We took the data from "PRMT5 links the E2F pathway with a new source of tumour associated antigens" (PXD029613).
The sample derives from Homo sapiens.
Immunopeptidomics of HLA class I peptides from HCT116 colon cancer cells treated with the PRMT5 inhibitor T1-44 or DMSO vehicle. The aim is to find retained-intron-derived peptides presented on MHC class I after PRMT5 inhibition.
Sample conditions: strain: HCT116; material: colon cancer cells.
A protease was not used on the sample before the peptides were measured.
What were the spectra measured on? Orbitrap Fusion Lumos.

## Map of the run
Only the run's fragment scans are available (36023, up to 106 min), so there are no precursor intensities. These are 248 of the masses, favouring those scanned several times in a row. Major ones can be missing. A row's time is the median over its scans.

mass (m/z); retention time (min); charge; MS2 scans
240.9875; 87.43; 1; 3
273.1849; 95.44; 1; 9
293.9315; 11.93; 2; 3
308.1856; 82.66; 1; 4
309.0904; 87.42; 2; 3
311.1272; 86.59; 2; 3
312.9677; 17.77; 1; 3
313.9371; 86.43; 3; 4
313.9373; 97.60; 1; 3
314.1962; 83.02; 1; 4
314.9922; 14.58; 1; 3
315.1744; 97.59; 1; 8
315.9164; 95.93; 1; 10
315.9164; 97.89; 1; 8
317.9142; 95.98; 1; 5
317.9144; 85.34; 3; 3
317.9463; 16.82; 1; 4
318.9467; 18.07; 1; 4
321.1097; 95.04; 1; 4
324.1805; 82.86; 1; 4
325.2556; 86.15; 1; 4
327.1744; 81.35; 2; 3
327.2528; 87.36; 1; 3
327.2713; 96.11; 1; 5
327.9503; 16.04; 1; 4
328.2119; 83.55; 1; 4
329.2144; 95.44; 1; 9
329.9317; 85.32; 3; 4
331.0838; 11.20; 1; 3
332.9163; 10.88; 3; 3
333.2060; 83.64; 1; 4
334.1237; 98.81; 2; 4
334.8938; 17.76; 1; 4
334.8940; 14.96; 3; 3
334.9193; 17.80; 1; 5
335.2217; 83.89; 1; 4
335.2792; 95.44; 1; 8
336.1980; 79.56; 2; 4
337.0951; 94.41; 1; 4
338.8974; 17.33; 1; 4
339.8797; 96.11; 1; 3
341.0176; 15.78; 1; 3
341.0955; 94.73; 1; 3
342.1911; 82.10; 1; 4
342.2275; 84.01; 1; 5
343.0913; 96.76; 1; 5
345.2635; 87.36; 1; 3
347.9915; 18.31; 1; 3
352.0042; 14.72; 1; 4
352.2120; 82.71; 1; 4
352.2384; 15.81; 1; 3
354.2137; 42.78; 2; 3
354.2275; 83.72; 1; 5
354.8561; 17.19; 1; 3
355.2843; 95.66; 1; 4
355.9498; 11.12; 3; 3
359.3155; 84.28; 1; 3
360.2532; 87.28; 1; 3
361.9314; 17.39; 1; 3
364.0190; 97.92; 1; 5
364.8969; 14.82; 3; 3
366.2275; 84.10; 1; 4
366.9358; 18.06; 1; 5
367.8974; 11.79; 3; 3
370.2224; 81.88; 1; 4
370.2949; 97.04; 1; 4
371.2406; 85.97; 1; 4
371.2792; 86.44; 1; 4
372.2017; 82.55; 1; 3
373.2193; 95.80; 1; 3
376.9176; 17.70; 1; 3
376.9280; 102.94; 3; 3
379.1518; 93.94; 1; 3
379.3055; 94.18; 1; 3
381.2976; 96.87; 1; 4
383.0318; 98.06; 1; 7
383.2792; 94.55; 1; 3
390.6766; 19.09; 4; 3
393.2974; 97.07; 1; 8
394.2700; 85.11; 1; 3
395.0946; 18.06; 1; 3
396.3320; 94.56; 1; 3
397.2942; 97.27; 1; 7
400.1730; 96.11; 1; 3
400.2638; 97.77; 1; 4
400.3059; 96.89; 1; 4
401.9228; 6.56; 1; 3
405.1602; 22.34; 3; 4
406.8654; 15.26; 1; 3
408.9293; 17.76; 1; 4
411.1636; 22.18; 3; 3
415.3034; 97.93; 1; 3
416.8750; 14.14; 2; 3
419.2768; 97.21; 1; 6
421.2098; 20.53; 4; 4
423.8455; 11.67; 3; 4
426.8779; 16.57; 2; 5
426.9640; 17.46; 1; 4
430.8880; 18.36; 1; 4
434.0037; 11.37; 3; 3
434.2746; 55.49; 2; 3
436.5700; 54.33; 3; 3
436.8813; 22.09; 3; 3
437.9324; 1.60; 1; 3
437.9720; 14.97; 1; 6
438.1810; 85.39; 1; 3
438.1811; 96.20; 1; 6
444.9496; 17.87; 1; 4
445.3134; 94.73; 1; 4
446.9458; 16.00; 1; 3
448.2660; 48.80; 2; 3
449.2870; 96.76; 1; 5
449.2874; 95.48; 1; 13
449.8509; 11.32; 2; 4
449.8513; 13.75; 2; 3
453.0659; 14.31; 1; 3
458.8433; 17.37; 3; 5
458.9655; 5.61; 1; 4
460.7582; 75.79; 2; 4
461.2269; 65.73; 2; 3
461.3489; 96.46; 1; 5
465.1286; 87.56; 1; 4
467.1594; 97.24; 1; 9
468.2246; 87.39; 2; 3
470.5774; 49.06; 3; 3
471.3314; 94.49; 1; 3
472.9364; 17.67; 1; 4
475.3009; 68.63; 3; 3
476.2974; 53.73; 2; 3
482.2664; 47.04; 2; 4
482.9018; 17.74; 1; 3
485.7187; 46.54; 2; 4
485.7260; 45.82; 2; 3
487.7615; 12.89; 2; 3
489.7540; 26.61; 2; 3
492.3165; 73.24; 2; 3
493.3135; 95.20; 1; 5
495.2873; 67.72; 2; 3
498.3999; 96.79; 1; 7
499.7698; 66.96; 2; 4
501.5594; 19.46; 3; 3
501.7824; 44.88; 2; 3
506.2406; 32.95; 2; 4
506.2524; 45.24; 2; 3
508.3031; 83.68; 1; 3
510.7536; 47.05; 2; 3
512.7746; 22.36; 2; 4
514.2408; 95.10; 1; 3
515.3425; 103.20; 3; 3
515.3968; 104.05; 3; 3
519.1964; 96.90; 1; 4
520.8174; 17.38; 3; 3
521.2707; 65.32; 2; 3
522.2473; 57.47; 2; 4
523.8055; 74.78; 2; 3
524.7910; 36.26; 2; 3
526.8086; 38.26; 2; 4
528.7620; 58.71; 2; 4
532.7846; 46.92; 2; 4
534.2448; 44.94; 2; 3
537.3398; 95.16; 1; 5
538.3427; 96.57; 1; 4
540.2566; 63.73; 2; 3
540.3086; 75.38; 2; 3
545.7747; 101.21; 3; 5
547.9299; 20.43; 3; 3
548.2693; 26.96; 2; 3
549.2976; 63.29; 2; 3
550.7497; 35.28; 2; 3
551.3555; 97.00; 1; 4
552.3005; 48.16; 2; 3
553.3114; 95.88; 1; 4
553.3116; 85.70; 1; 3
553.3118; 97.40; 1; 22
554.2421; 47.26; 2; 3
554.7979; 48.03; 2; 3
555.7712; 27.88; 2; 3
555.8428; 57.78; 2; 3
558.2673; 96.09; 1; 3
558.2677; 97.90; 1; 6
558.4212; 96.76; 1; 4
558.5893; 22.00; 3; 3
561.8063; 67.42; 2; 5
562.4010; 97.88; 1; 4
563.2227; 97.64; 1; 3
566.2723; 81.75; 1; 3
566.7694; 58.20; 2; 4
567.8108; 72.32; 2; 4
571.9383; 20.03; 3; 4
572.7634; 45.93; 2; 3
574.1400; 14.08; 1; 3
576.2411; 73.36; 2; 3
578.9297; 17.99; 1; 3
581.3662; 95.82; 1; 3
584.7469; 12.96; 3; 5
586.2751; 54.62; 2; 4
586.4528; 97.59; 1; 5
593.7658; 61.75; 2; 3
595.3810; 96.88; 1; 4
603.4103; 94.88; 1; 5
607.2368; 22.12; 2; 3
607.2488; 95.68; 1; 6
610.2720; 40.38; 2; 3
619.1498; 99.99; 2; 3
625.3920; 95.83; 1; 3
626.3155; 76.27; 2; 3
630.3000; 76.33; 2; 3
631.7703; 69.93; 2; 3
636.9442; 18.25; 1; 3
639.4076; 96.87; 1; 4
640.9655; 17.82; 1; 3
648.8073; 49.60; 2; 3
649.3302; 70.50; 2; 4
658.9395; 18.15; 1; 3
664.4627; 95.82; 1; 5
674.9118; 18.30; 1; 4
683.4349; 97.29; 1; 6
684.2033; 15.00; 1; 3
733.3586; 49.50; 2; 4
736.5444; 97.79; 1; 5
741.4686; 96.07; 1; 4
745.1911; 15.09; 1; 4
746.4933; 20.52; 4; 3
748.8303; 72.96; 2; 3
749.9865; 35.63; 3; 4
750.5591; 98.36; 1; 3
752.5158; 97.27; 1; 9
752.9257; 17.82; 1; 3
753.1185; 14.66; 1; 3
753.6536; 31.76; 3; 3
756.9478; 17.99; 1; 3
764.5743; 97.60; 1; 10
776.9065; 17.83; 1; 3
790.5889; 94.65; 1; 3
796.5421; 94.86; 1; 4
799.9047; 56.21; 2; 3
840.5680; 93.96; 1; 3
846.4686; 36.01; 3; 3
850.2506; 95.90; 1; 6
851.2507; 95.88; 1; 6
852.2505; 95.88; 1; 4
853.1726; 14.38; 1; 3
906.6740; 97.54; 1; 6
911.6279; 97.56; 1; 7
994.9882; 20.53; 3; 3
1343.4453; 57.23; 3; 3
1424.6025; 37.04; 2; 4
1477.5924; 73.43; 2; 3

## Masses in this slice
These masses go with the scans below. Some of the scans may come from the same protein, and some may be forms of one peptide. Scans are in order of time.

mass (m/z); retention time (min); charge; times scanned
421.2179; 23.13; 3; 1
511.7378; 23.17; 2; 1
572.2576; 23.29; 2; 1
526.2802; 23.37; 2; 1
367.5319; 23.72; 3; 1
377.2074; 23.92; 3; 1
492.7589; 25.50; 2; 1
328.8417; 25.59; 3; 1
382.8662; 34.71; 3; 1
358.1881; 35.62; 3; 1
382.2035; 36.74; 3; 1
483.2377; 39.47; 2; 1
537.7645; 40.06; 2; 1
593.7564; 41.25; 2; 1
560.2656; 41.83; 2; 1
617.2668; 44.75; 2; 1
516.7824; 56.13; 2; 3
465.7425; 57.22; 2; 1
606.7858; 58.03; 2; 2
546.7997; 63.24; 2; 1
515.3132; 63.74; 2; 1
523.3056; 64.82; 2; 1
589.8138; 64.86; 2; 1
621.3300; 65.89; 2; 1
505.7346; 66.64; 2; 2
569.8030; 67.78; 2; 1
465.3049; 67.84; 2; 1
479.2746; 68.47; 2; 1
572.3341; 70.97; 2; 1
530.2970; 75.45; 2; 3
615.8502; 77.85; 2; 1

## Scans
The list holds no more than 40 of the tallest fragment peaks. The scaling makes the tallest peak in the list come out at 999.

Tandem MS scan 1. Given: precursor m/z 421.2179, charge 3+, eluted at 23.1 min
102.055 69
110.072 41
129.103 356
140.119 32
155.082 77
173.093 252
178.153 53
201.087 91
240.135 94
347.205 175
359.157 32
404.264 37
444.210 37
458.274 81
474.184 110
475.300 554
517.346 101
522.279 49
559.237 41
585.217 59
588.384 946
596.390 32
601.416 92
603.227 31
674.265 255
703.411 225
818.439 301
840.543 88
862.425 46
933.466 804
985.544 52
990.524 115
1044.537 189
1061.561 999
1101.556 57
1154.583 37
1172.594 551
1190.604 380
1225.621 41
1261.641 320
Potential peptides:
- AEKDDDLKRTA 0.99
Protein: Golgin subfamily A member 4 (GOLGA4, Q13439)
Peak assignments:
102.06 imm(E)
173.09 a2
201.09 b2
347.21 y3
359.16 internal KDD
444.21 b4
458.27 y4-NH3
474.18 internal KDDD
475.30 y4
522.28 y9-H2O++
559.24 b5
588.38 y5
674.27 b6
703.41 y6
818.44 y7
933.47 y8
1044.54 y9-NH3
1061.56 y9
1154.58 b10-H2O
1172.59 b10
1190.60 y10
1261.64 parent

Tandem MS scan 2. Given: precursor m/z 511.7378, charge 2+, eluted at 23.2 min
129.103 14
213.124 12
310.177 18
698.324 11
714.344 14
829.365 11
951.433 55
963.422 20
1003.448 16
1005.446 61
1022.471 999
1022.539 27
Potential peptides:
- RETDRGMSA 0.60
- something unlisted 0.40
Protein: Sorting and assembly machinery component 50 homolog (SAMM50, Q9Y512), if the peptide is right
Peak assignments:
698.32 b6-NH3
829.37 b7-NH3
1022.47 parent

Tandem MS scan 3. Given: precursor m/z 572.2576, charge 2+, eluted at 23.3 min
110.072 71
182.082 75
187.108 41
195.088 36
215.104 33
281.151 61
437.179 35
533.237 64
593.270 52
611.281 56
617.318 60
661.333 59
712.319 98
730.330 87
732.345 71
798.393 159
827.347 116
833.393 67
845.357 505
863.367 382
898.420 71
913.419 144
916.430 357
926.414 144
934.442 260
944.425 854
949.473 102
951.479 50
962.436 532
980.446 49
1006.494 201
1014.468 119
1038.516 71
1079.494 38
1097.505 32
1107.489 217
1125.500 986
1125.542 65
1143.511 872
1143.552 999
Potential peptides:
- ETDHKHDVY 0.99
Protein: Zinc finger protein 286A (ZNF286A, Q9HBT8)
Peak assignments:
110.07 imm(H)
182.08 y1
281.15 y2
533.24 y4
593.27 b5-H2O
611.28 b5
661.33 y5
730.33 b6-H2O
798.39 y6
845.36 b7-H2O
863.37 b7
913.42 y7
934.44 a8
944.43 b8-H2O
962.44 b8
1014.47 y8
1143.51 parent

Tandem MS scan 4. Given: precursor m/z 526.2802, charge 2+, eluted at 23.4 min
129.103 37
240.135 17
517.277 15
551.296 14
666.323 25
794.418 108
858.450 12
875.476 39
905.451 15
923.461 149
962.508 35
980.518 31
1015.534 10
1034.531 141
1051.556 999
Potential peptides:
- KEKDRFASA 0.99
Protein: Protein PALS1 (PALS1, Q8N3R9)
Peak assignments:
240.14 b2-H2O
517.28 parent-H2O++
551.30 y5
666.32 y6
794.42 y7
858.45 b7-NH3
875.48 b7
905.45 y8-H2O
923.46 y8
962.51 b8
1051.56 parent

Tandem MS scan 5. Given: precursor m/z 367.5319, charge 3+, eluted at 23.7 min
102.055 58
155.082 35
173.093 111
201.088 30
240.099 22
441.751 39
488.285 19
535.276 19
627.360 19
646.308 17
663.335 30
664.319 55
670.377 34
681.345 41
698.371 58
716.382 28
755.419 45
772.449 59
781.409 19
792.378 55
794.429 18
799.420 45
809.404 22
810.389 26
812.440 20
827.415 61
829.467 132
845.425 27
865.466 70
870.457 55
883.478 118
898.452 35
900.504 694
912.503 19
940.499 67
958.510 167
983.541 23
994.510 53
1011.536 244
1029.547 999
Potential peptides:
- AEQQRIRAE 0.70
- AEQQRRELA 0.20
Peak assignments, taking the likeliest candidate:
102.06 imm(E)
173.09 a2
201.09 b2
441.75 b7++
488.29 y4
627.36 y5-NH3
755.42 y6-NH3
772.45 y6
865.47 b7-NH3
883.48 y7-NH3
900.50 y7
1011.54 y8-H2O
1029.55 y8

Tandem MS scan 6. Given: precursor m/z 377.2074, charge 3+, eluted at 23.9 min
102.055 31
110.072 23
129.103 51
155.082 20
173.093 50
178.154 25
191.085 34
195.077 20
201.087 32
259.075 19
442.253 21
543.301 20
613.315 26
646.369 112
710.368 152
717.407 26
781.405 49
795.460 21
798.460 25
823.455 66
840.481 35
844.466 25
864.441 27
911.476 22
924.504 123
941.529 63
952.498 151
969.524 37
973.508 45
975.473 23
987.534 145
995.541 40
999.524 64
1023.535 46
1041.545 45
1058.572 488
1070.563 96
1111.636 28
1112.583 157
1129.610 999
Potential peptides:
- RERELREAA 0.90
Protein: Drebrin-like protein (DBNL, Q9UJU6)
Peak assignments:
102.06 imm(E)
442.25 b3
823.46 b6-NH3
840.48 b6
844.47 y7
941.53 a7
952.50 b7-NH3
969.52 b7
973.51 y8
1023.54 b8-NH3
1129.61 parent

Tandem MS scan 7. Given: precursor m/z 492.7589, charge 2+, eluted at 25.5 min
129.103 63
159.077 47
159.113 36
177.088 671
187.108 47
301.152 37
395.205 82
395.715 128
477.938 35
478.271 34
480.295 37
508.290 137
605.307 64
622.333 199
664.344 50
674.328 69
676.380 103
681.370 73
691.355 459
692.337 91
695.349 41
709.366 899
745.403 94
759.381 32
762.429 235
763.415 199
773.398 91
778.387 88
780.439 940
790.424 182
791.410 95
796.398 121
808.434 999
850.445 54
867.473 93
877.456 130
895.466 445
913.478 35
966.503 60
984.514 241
Potential peptides:
- KEHINSVSA 0.99
Protein: Cytoplasmic dynein 1 heavy chain 1 (DYNC1H1, Q14204)
Peak assignments:
159.08 y2-H2O
159.11 internal SV-CO
177.09 y2
187.11 internal SV
301.15 internal NSV
395.21 b3
395.72 b7-H2O++
480.30 a4
508.29 b4
605.31 b5-NH3
622.33 b5
681.37 a6
691.36 b6-H2O
692.34 b6-NH3
709.37 b6
780.44 a7
790.42 b7-H2O
791.41 b7-NH3
808.43 b7
867.47 a8
877.46 b8-H2O
895.47 b8
984.51 parent

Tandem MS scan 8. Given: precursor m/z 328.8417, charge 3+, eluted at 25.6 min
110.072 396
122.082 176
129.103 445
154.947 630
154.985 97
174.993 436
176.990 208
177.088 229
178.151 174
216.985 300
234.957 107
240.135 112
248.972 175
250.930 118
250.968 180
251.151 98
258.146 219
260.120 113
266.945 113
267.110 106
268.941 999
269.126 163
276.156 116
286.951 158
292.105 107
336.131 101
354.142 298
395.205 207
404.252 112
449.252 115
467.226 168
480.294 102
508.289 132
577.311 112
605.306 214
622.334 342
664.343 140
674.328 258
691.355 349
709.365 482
The same neutral mass as scan 7, in a different charge state and at about the same time. The peaks in common include that scan's b3, b4, b5, b6 and y2.
Potential peptides:
- KEHINSVSA 0.99
Protein: Cytoplasmic dynein 1 heavy chain 1 (DYNC1H1, Q14204)
Peak assignments:
110.07 imm(H)
177.09 y2
240.14 b2-H2O
258.15 b2
276.16 y3
395.21 b3
480.29 a4
508.29 b4
605.31 b5-NH3
622.33 b5
691.36 b6-H2O
709.37 b6

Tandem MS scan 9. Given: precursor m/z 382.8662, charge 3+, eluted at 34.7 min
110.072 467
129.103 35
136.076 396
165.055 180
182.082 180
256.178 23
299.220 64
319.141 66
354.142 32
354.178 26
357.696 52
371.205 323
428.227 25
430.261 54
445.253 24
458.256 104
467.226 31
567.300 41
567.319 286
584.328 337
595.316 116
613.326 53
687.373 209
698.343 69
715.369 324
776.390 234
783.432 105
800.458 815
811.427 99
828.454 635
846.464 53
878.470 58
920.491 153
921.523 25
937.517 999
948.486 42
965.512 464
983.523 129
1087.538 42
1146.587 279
Potential peptides:
- RVDGRMLHY 0.99
Protein: Liprin-beta-1 (PPFIBP1, Q86W92)
Peak assignments:
110.07 imm(H)
136.08 imm(Y)
182.08 y1
256.18 b2
319.14 y2
354.18 b3-NH3
371.21 b3
428.23 b4
458.26 internal GRML
567.30 b5-NH3
584.33 b5
687.37 a6
698.34 b6-NH3
715.37 b6
776.39 y6
800.46 a7
811.43 b7-NH3
828.45 b7
937.52 a8
948.49 b8-NH3
965.51 b8
1146.59 parent

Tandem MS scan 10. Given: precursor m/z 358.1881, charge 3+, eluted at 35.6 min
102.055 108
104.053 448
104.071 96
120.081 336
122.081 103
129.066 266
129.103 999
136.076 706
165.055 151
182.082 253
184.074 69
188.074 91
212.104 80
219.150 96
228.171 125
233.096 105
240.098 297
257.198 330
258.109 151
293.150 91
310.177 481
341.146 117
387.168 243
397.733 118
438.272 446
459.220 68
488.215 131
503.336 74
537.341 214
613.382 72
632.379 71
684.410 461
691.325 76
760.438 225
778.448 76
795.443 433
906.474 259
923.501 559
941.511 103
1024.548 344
Potential peptides:
- MEQFVKKY 0.99
Protein: Testin (TES, Q9UGI8)
Peak assignments:
102.06 imm(E)
104.05 imm(M)
120.08 imm(F)
136.08 imm(Y)
182.08 y1
228.17 internal VK
233.10 a2
240.10 internal EQ-H2O
257.20 internal KK
258.11 internal EQ
293.15 y2-NH3
310.18 y2
438.27 y3
503.34 internal FVKK
537.34 y4
684.41 y5
795.44 y6-NH3
923.50 y7-H2O
941.51 y7

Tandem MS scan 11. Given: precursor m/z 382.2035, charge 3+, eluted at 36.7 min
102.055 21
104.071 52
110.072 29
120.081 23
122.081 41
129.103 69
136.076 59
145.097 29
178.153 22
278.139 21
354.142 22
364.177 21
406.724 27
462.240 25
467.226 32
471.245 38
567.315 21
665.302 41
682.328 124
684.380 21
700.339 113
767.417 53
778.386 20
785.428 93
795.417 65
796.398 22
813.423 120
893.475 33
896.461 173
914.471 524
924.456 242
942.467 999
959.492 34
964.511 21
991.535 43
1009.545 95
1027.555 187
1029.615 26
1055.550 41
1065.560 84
Potential peptides:
- EERERLEIA 0.95
Protein: Scaffold attachment factor B1 (SAFB, Q15424)
Peak assignments:
102.06 a1
682.33 b5-H2O
700.34 b5
785.43 a6
795.42 b6-H2O
796.40 b6-NH3
813.42 b6
914.47 a7
924.46 b7-H2O
942.47 b7
1027.56 a8
1055.55 b8

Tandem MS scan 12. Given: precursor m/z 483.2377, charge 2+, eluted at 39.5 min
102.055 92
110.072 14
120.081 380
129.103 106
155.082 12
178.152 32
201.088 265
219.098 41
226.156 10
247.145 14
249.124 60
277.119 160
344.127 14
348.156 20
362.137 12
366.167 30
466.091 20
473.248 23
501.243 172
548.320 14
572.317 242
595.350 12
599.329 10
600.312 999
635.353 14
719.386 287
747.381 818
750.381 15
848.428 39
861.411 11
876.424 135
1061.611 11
Potential peptides:
- RESGAVFEA 0.99
Protein: E3 ubiquitin-protein ligase HECTD1 (HECTD1, Q9ULT8)
Peak assignments:
102.06 imm(E)
120.08 imm(F)
201.09 y2-H2O
219.10 y2
247.15 internal VF
249.12 internal FE-CO
277.12 internal FE
348.16 y3-H2O
366.17 y3
473.25 a5
501.24 b5
572.32 a6
600.31 b6
719.39 a7
747.38 b7
848.43 a8
876.42 b8

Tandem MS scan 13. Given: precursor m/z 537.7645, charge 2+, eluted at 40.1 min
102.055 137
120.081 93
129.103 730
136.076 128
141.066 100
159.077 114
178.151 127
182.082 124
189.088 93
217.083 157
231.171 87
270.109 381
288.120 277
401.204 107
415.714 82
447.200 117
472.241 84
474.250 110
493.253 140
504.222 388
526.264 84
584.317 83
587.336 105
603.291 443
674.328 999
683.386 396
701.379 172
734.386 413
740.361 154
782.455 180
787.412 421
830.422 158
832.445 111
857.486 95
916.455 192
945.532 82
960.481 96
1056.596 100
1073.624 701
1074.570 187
Potential peptides:
- ASEIAVGHQY 0.99
Protein: Solute carrier family 25 member 35 (SLC25A35, Q3KQZ1)
Peak assignments:
102.06 imm(E)
136.08 imm(Y)
141.07 b2-H2O
159.08 b2
182.08 y1
189.09 internal SE-CO
217.08 internal SE
270.11 b3-H2O
288.12 b3
401.20 b4
447.20 y3
472.24 b5
504.22 y4
603.29 y5
674.33 y6
787.41 y7
916.46 y8

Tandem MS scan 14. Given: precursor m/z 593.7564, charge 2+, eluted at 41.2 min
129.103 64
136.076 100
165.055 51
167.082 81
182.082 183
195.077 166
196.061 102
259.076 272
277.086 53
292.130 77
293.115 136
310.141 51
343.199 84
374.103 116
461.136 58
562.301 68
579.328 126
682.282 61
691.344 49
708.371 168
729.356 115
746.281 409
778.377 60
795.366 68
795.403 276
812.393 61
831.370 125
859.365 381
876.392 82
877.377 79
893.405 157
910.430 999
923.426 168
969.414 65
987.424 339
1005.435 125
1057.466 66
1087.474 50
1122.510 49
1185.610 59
Potential peptides:
- EM[Oxidation]DSERLQY 0.99
Protein: Liprin-beta-1 (PPFIBP1, Q86W92)
Peak assignments:
136.08 imm(Y)
182.08 y1
259.08 b2-H2O
277.09 b2
292.13 y2-H2O
293.12 y2-NH3
310.14 y2
374.10 b3-H2O
461.14 b4-H2O
562.30 y4-NH3
579.33 y4
691.34 y5-NH3
708.37 y5
746.28 b6-H2O
778.38 y6-NH3
795.40 y6
859.37 b7-H2O
877.38 b7
893.41 y7-NH3
910.43 y7
987.42 b8-H2O
1005.44 b8
1057.47 y8

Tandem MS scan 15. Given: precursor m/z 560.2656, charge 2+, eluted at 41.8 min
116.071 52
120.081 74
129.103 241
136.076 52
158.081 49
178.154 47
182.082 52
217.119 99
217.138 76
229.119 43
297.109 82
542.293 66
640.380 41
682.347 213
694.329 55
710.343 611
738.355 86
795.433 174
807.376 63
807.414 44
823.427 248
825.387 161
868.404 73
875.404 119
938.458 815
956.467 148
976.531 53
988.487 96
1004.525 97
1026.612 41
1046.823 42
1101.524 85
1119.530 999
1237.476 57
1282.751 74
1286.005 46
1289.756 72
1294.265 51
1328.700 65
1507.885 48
Potential peptides:
- MLDRGHLDY 0.99
Protein: Alpha-mannosidase 2 (MAN2A1, Q16706)
Peak assignments:
136.08 imm(Y)
182.08 y1
217.14 a2
297.11 y2
682.35 a6
710.34 b6
795.43 a7
823.43 b7
875.40 y7
938.46 b8
988.49 y8
1119.53 parent

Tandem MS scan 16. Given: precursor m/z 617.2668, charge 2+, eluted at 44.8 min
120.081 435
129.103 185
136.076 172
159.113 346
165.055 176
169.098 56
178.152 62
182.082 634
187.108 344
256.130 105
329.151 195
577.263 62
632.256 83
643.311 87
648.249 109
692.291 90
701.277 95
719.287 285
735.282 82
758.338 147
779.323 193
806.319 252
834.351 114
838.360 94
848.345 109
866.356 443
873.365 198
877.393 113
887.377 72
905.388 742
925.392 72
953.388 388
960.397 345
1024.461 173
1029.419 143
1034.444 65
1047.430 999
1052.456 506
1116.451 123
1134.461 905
Potential peptides:
- VSSSDDKDAFY 0.99
Protein: Ornithine decarboxylase (ODC1, P11926)
Peak assignments:
120.08 imm(F)
136.08 imm(Y)
159.11 a2
169.10 b2-H2O
182.08 y1
187.11 b2
256.13 b3-H2O
329.15 y2
643.31 y5
758.34 y6
834.35 b8
873.37 y7
877.39 a9
887.38 b9-H2O
905.39 b9
960.40 y8
1024.46 a10
1029.42 y9-H2O
1034.44 b10-H2O
1047.43 y9
1052.46 b10
1116.45 y10-H2O
1134.46 y10

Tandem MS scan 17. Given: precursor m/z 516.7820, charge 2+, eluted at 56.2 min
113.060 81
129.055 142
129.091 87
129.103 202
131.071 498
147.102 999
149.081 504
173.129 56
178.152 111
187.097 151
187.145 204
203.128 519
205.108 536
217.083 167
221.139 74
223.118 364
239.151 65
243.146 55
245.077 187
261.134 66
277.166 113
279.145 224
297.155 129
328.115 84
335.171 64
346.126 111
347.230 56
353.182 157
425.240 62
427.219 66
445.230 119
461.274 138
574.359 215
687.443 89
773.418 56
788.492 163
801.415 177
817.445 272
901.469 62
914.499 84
Potential peptides:
- DETLINKSL 0.99
Protein: G2/mitotic-specific cyclin-B3 (CCNB3, Q8WWL7)
Peak assignments:
217.08 a2
245.08 b2
328.12 b3-H2O
346.13 b3
347.23 y3
461.27 y4
574.36 y5
687.44 y6
788.49 y7
901.47 b8

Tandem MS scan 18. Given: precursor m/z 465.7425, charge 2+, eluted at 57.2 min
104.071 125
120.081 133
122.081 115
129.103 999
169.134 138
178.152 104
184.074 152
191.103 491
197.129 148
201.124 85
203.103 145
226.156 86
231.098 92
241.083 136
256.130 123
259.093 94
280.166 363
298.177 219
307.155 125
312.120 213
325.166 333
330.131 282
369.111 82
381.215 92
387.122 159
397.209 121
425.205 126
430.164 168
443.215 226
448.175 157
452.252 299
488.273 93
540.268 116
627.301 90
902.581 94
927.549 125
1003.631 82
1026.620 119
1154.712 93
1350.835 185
Potential peptides:
- EEALPVTTA 0.99
Protein: Histone H1.10 (H1-10, Q92522)
Peak assignments:
191.10 y2
231.10 a2
241.08 b2-H2O
259.09 b2
280.17 internal PVT-H2O
298.18 internal PVT
312.12 b3-H2O
330.13 b3
425.21 b4-H2O
443.22 b4
488.27 y5
540.27 b5

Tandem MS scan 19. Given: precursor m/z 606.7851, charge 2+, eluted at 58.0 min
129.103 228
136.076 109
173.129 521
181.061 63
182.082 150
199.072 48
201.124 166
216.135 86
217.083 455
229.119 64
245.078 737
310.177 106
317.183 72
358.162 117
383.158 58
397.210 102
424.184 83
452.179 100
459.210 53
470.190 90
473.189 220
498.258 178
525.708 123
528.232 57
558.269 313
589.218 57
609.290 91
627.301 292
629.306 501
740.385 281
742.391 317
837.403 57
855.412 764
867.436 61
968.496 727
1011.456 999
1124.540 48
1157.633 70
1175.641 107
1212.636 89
Potential peptides:
- DELDIETSKY 0.99
Protein: Probable JmjC domain-containing histone demethylation protein 2C (JMJD1C, Q15652)
Peak assignments:
136.08 imm(Y)
182.08 y1
201.12 internal LD-CO
216.14 internal SK
217.08 a2
229.12 internal LD
245.08 b2
310.18 y2
317.18 internal TSK
358.16 b3
397.21 y3
459.21 internal DIET
473.19 b4
498.26 y4
609.29 y5-H2O
627.30 y5
740.39 y6
837.40 y7-H2O
855.41 y7
968.50 y8

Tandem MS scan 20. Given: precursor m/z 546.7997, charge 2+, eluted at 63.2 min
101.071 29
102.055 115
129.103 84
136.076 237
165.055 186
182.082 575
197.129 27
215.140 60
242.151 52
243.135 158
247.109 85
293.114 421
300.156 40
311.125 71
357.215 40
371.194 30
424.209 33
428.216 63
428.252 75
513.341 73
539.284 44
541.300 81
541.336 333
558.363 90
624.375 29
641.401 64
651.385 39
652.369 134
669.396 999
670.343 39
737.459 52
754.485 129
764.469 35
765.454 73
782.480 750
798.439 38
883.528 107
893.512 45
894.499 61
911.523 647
Potential peptides:
- KIDALQLEY 0.99
Protein: BRCA1-associated protein (BRAP, Q7Z569)
Peak assignments:
101.07 imm(Q)
102.06 imm(E)
136.08 imm(Y)
182.08 y1
215.14 internal LE-CO
242.15 internal LQ
243.14 internal LE
293.11 y2-H2O
300.16 internal IDA
311.13 y2
357.22 b3
371.19 internal QLE
424.21 y3
428.22 internal DALQ
428.25 b4
513.34 a5
541.34 b5
641.40 a6
651.39 b6-H2O
652.37 b6-NH3
669.40 b6
754.49 a7
764.47 b7-H2O
765.45 b7-NH3
782.48 b7
883.53 a8
893.51 b8-H2O
894.50 b8-NH3
911.52 b8

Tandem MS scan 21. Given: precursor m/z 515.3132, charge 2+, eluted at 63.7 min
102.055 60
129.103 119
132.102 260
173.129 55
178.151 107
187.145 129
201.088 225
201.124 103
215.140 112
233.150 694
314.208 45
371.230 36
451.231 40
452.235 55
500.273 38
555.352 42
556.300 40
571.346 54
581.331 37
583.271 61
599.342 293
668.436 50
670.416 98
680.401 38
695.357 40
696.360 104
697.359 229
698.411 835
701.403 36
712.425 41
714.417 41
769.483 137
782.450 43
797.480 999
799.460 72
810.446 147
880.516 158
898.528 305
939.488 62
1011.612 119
Potential peptides:
- KLEEVVVTL 0.60
- EIKEVVVTL 0.30
Protein: E3 ubiquitin-protein ligase Itchy homolog (ITCH, Q96J02), if the peptide is right
Peak assignments, taking the likeliest candidate:
102.06 imm(E)
132.10 y1
173.13 internal VT-CO
201.12 internal VT
215.14 y2-H2O
233.15 y2
314.21 y3-H2O
371.23 b3
500.27 b4
571.35 a5
581.33 b5-H2O
599.34 b5
670.42 a6
680.40 b6-H2O
698.41 b6
769.48 a7
797.48 b7
880.52 b8-H2O
898.53 b8

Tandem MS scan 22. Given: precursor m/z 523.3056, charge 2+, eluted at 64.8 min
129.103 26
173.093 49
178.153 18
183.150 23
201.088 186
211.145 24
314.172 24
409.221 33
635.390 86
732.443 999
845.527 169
Potential peptides:
- AELPLLYRA 0.95
- AELPLFRSL 0.05
Protein: Tigger transposable element-derived protein 3 (TIGD3, Q6B0B8)
Peak assignments, taking the likeliest candidate:
173.09 a2
183.15 internal LP-CO
201.09 b2
211.15 internal LP
314.17 b3
409.22 y3
635.39 y5
732.44 y6
845.53 y7

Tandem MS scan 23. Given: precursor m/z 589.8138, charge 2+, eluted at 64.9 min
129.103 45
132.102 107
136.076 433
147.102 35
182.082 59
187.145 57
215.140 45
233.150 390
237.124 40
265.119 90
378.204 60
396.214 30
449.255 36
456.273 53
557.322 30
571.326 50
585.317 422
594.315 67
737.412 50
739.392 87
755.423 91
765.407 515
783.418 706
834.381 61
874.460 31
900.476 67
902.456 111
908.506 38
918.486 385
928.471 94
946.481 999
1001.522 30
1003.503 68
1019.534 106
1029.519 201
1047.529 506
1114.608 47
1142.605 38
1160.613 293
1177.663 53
Potential peptides:
- RIWEPTYTI 0.99
Protein: E3 ubiquitin-protein ligase HECTD1 (HECTD1, Q9ULT8)
Peak assignments:
132.10 y1
136.08 imm(Y)
215.14 y2-H2O
233.15 y2
237.12 internal TY-CO
265.12 internal TY
378.20 y3-H2O
396.21 y3
456.27 b3
557.32 a4
585.32 b4
594.32 y5
755.42 a6
765.41 b6-H2O
783.42 b6
918.49 a7
928.47 b7-H2O
946.48 b7
1019.53 a8
1029.52 b8-H2O
1047.53 b8

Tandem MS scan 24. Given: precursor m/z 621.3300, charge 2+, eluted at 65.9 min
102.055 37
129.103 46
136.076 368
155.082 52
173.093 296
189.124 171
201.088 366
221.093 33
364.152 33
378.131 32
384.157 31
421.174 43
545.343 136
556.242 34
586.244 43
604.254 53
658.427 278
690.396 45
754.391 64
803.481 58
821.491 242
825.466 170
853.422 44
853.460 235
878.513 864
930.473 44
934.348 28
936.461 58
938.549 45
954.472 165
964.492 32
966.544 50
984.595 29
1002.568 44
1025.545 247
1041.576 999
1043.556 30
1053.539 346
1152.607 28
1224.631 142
Potential peptides:
- AEYGYIRTVLG 0.99
Protein: Plakophilin-2 (PKP2, Q99959)
Peak assignments:
102.06 imm(E)
136.08 imm(Y)
173.09 a2
189.12 y2
201.09 b2
221.09 internal YG
364.15 b3
384.16 internal YGY
421.17 b4
545.34 y5
658.43 y6
803.48 y7-H2O
821.49 y7
853.42 b7
878.51 y8
936.46 b8-H2O
954.47 b8
1025.55 a9
1041.58 y9
1053.54 b9
1152.61 y10-H2O

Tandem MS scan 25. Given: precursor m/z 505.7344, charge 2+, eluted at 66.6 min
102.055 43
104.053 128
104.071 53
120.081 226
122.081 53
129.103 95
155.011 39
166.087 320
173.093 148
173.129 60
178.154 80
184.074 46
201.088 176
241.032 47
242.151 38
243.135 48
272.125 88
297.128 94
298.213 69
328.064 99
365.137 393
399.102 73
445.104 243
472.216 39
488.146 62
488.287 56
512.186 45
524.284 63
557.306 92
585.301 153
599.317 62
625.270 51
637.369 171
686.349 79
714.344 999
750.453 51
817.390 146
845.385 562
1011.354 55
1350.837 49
Potential peptides:
- DERAIEMF 0.99
Protein: Bystin (BYSL, Q13895)
Peak assignments:
102.06 imm(E)
104.05 imm(M)
120.08 imm(F)
166.09 y1
243.14 internal IE
297.13 y2
472.22 b4
557.31 a5
585.30 b5
686.35 a6
714.34 b6
817.39 a7
845.39 b7

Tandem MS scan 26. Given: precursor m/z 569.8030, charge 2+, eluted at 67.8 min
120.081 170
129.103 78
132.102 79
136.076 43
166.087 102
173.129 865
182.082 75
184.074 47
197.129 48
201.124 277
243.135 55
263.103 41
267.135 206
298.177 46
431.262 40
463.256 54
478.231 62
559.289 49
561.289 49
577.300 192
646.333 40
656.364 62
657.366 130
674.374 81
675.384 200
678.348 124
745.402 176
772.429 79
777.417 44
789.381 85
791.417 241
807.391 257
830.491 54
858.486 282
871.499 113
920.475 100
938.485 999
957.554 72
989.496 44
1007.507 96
Potential peptides:
- SIFDSKVTEI 0.99
Protein: Protein ECT2 (ECT2, Q9H8V3)
Peak assignments:
120.08 imm(F)
132.10 y1
173.13 a2
201.12 b2
243.14 y2-H2O
263.10 internal FD
478.23 internal FDSK
561.29 parent-NH3++
678.35 b6
777.42 b7
791.42 y7
920.48 y8-H2O
938.49 y8
989.50 b9-H2O
1007.51 b9

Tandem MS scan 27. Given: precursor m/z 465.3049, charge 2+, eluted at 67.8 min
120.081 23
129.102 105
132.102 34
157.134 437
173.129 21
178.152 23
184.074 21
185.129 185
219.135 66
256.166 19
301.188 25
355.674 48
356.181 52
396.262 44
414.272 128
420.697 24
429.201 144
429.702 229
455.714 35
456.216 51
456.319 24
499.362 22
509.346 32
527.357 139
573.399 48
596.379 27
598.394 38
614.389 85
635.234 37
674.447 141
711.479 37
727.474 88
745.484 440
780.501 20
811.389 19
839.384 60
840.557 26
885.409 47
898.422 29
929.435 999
Potential peptides:
- ALATKLLSL 0.98
Protein: Pseudouridylate synthase TRUB1 (TRUB1, Q8WWH5)
Peak assignments:
132.10 y1
157.13 a2
185.13 b2
219.14 y2
256.17 b3
301.19 internal ATK
414.27 internal LATK
456.32 internal TKLL
573.40 y5
598.39 b6
674.45 y6
711.48 b7
727.47 y7-H2O
745.48 y7
780.50 b8-H2O
840.56 y8-H2O

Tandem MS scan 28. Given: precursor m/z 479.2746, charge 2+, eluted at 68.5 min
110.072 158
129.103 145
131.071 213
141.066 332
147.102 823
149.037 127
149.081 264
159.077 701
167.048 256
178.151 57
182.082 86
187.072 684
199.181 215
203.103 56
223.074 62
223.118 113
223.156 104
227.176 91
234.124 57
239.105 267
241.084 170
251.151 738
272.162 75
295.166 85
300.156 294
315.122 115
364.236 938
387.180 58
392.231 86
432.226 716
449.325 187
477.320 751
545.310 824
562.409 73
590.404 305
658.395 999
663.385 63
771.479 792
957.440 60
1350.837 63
Potential peptides:
- GEIILHLY 0.99
Protein: Asparagine synthetase [glutamine-hydrolyzing] (ASNS, P08243)
Peak assignments:
110.07 imm(H)
159.08 a2
182.08 y1
187.07 b2
199.18 internal II-CO
223.16 internal LH-CO
227.18 internal II
251.15 internal LH
272.16 a3
295.17 y2
300.16 b3
364.24 internal ILH
432.23 y3
477.32 internal IILH
545.31 y4
658.40 y5
663.39 b6
771.48 y6

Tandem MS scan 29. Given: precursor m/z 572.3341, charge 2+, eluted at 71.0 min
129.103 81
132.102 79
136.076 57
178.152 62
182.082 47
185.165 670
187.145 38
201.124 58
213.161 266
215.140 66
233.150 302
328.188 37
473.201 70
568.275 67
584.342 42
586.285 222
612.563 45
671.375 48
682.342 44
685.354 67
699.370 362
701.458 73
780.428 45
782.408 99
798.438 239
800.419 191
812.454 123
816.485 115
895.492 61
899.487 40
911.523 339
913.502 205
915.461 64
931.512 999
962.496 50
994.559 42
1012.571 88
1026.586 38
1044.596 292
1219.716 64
Potential peptides:
- VLDDNKLLTL 0.99
Protein: Cytoplasmic dynein 1 heavy chain 1 (DYNC1H1, Q14204)
Peak assignments:
132.10 y1
185.17 a2
213.16 b2
215.14 y2-H2O
233.15 y2
328.19 b3
473.20 internal DDNK
685.35 b6
701.46 y6
780.43 b7-H2O
798.44 b7
816.49 y7
911.52 b8
913.50 y8-H2O
931.51 y8
994.56 b9-H2O
1012.57 b9
1026.59 y9-H2O
1044.60 y9

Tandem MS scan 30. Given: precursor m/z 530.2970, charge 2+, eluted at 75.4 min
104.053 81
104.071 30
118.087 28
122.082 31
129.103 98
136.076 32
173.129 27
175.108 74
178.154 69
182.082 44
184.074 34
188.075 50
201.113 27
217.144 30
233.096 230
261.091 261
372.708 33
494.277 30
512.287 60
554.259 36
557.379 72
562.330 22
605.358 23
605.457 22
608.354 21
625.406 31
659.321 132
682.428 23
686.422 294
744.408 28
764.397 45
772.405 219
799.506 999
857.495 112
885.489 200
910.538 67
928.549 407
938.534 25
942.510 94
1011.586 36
Potential peptides:
- MEIERILGV 0.99
Protein: Cytoplasmic dynein 1 heavy chain 1 (DYNC1H1, Q14204)
Peak assignments:
104.05 imm(M)
118.09 y1
175.11 y2
233.10 a2
261.09 b2
557.38 y5
659.32 b5
686.42 y6
744.41 a6
772.41 b6
799.51 y7
857.50 a7
885.49 b7
910.54 y8-H2O
928.55 y8
942.51 b8

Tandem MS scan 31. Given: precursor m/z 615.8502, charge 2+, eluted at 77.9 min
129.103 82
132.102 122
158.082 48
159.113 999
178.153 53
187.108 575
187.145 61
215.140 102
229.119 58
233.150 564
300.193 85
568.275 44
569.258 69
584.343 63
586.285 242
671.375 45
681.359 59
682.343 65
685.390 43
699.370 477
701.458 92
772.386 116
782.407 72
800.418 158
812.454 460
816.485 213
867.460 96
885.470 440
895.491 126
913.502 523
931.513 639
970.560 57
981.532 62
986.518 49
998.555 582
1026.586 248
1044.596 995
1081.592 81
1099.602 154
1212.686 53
Relative to scan 29, this peptide measures about 87.03 Da heavier. Recurring here: scan 29's y1, y2, y6, y7, y8 and y9. Moved by the same mass: that scan's b2 to 300.19 (b3 here), b6 to 772.39 (b7 here), b7 to 885.47 (b8 here), b8 to 998.56 (b9 here), b9 to 1099.60 (b10 here).
Potential peptides:
- SVLDDNKLLTL 0.99
Protein: Cytoplasmic dynein 1 heavy chain 1 (DYNC1H1, Q14204)
Peak assignments:
132.10 y1
159.11 a2
187.11 b2
215.14 y2-H2O
229.12 internal LD
233.15 y2
300.19 b3
701.46 y6
772.39 b7
816.49 y7
867.46 b8-H2O
885.47 b8
913.50 y8-H2O
931.51 y8
970.56 a9
981.53 b9-NH3
998.56 b9
1026.59 y9-H2O
1044.60 y9
1081.59 b10-H2O
1099.60 b10

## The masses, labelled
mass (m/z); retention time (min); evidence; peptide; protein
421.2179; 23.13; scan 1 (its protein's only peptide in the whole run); AEKDDDLKRTA; GOLGA4 (rests on one peptide)
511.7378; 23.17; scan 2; RETDRGMSA (uncertain); SAMM50, if the peptide is right
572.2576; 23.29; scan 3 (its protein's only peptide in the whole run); ETDHKHDVY; ZNF286A (rests on one peptide)
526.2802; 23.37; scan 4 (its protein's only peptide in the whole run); KEKDRFASA; PALS1 (rests on one peptide)
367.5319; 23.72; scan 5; AEQQRIRAE (uncertain); -
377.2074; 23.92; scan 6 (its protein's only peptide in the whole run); RERELREAA; DBNL (rests on one peptide)
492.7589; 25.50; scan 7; KEHINSVSA; DYNC1H1
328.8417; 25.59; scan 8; KEHINSVSA; DYNC1H1
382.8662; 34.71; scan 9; RVDGRMLHY; PPFIBP1
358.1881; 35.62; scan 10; MEQFVKKY; TES
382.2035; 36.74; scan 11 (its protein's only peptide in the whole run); EERERLEIA; SAFB (rests on one peptide)
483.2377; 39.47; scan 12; RESGAVFEA; HECTD1
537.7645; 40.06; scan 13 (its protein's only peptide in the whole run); ASEIAVGHQY; SLC25A35 (rests on one peptide)
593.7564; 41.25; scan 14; EM[Oxidation]DSERLQY; PPFIBP1
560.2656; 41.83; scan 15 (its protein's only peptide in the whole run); MLDRGHLDY; MAN2A1 (rests on one peptide)
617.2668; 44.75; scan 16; VSSSDDKDAFY; ODC1
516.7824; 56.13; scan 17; DETLINKSL; CCNB3
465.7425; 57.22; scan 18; EEALPVTTA; H1-10
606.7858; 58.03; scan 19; DELDIETSKY; JMJD1C
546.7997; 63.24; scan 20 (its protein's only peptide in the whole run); KIDALQLEY; BRAP (rests on one peptide)
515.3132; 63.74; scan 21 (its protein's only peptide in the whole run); KLEEVVVTL (uncertain); ITCH, if the peptide is right (rests on one peptide)
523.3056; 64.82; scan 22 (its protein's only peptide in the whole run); AELPLLYRA; TIGD3 (rests on one peptide)
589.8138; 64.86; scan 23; RIWEPTYTI; HECTD1
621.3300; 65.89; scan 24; AEYGYIRTVLG; PKP2
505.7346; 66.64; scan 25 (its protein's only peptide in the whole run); DERAIEMF; BYSL (rests on one peptide)
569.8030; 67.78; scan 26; SIFDSKVTEI; ECT2
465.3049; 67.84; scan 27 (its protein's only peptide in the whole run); ALATKLLSL; TRUB1 (rests on one peptide)
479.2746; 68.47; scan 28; GEIILHLY; ASNS
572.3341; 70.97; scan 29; VLDDNKLLTL; DYNC1H1
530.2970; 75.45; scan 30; MEIERILGV; DYNC1H1
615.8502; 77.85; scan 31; SVLDDNKLLTL; DYNC1H1

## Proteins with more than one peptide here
- Scans 7, 8, 29, 30 and 31: 4 peptides of Cytoplasmic dynein 1 heavy chain 1 (DYNC1H1, Q14204). These scans cover residues 905-913, 1498-1506 and 2317-2327 of its 4646 residues.
- Scans 9 and 14: 2 peptides of Liprin-beta-1 (PPFIBP1, Q86W92). These scans cover residues 216-224 and 744-752 of its 1011 residues.
- Scans 12 and 23: 2 peptides of E3 ubiquitin-protein ligase HECTD1 (HECTD1, Q9ULT8). These scans cover residues 133-141 and 1866-1874 of its 2610 residues.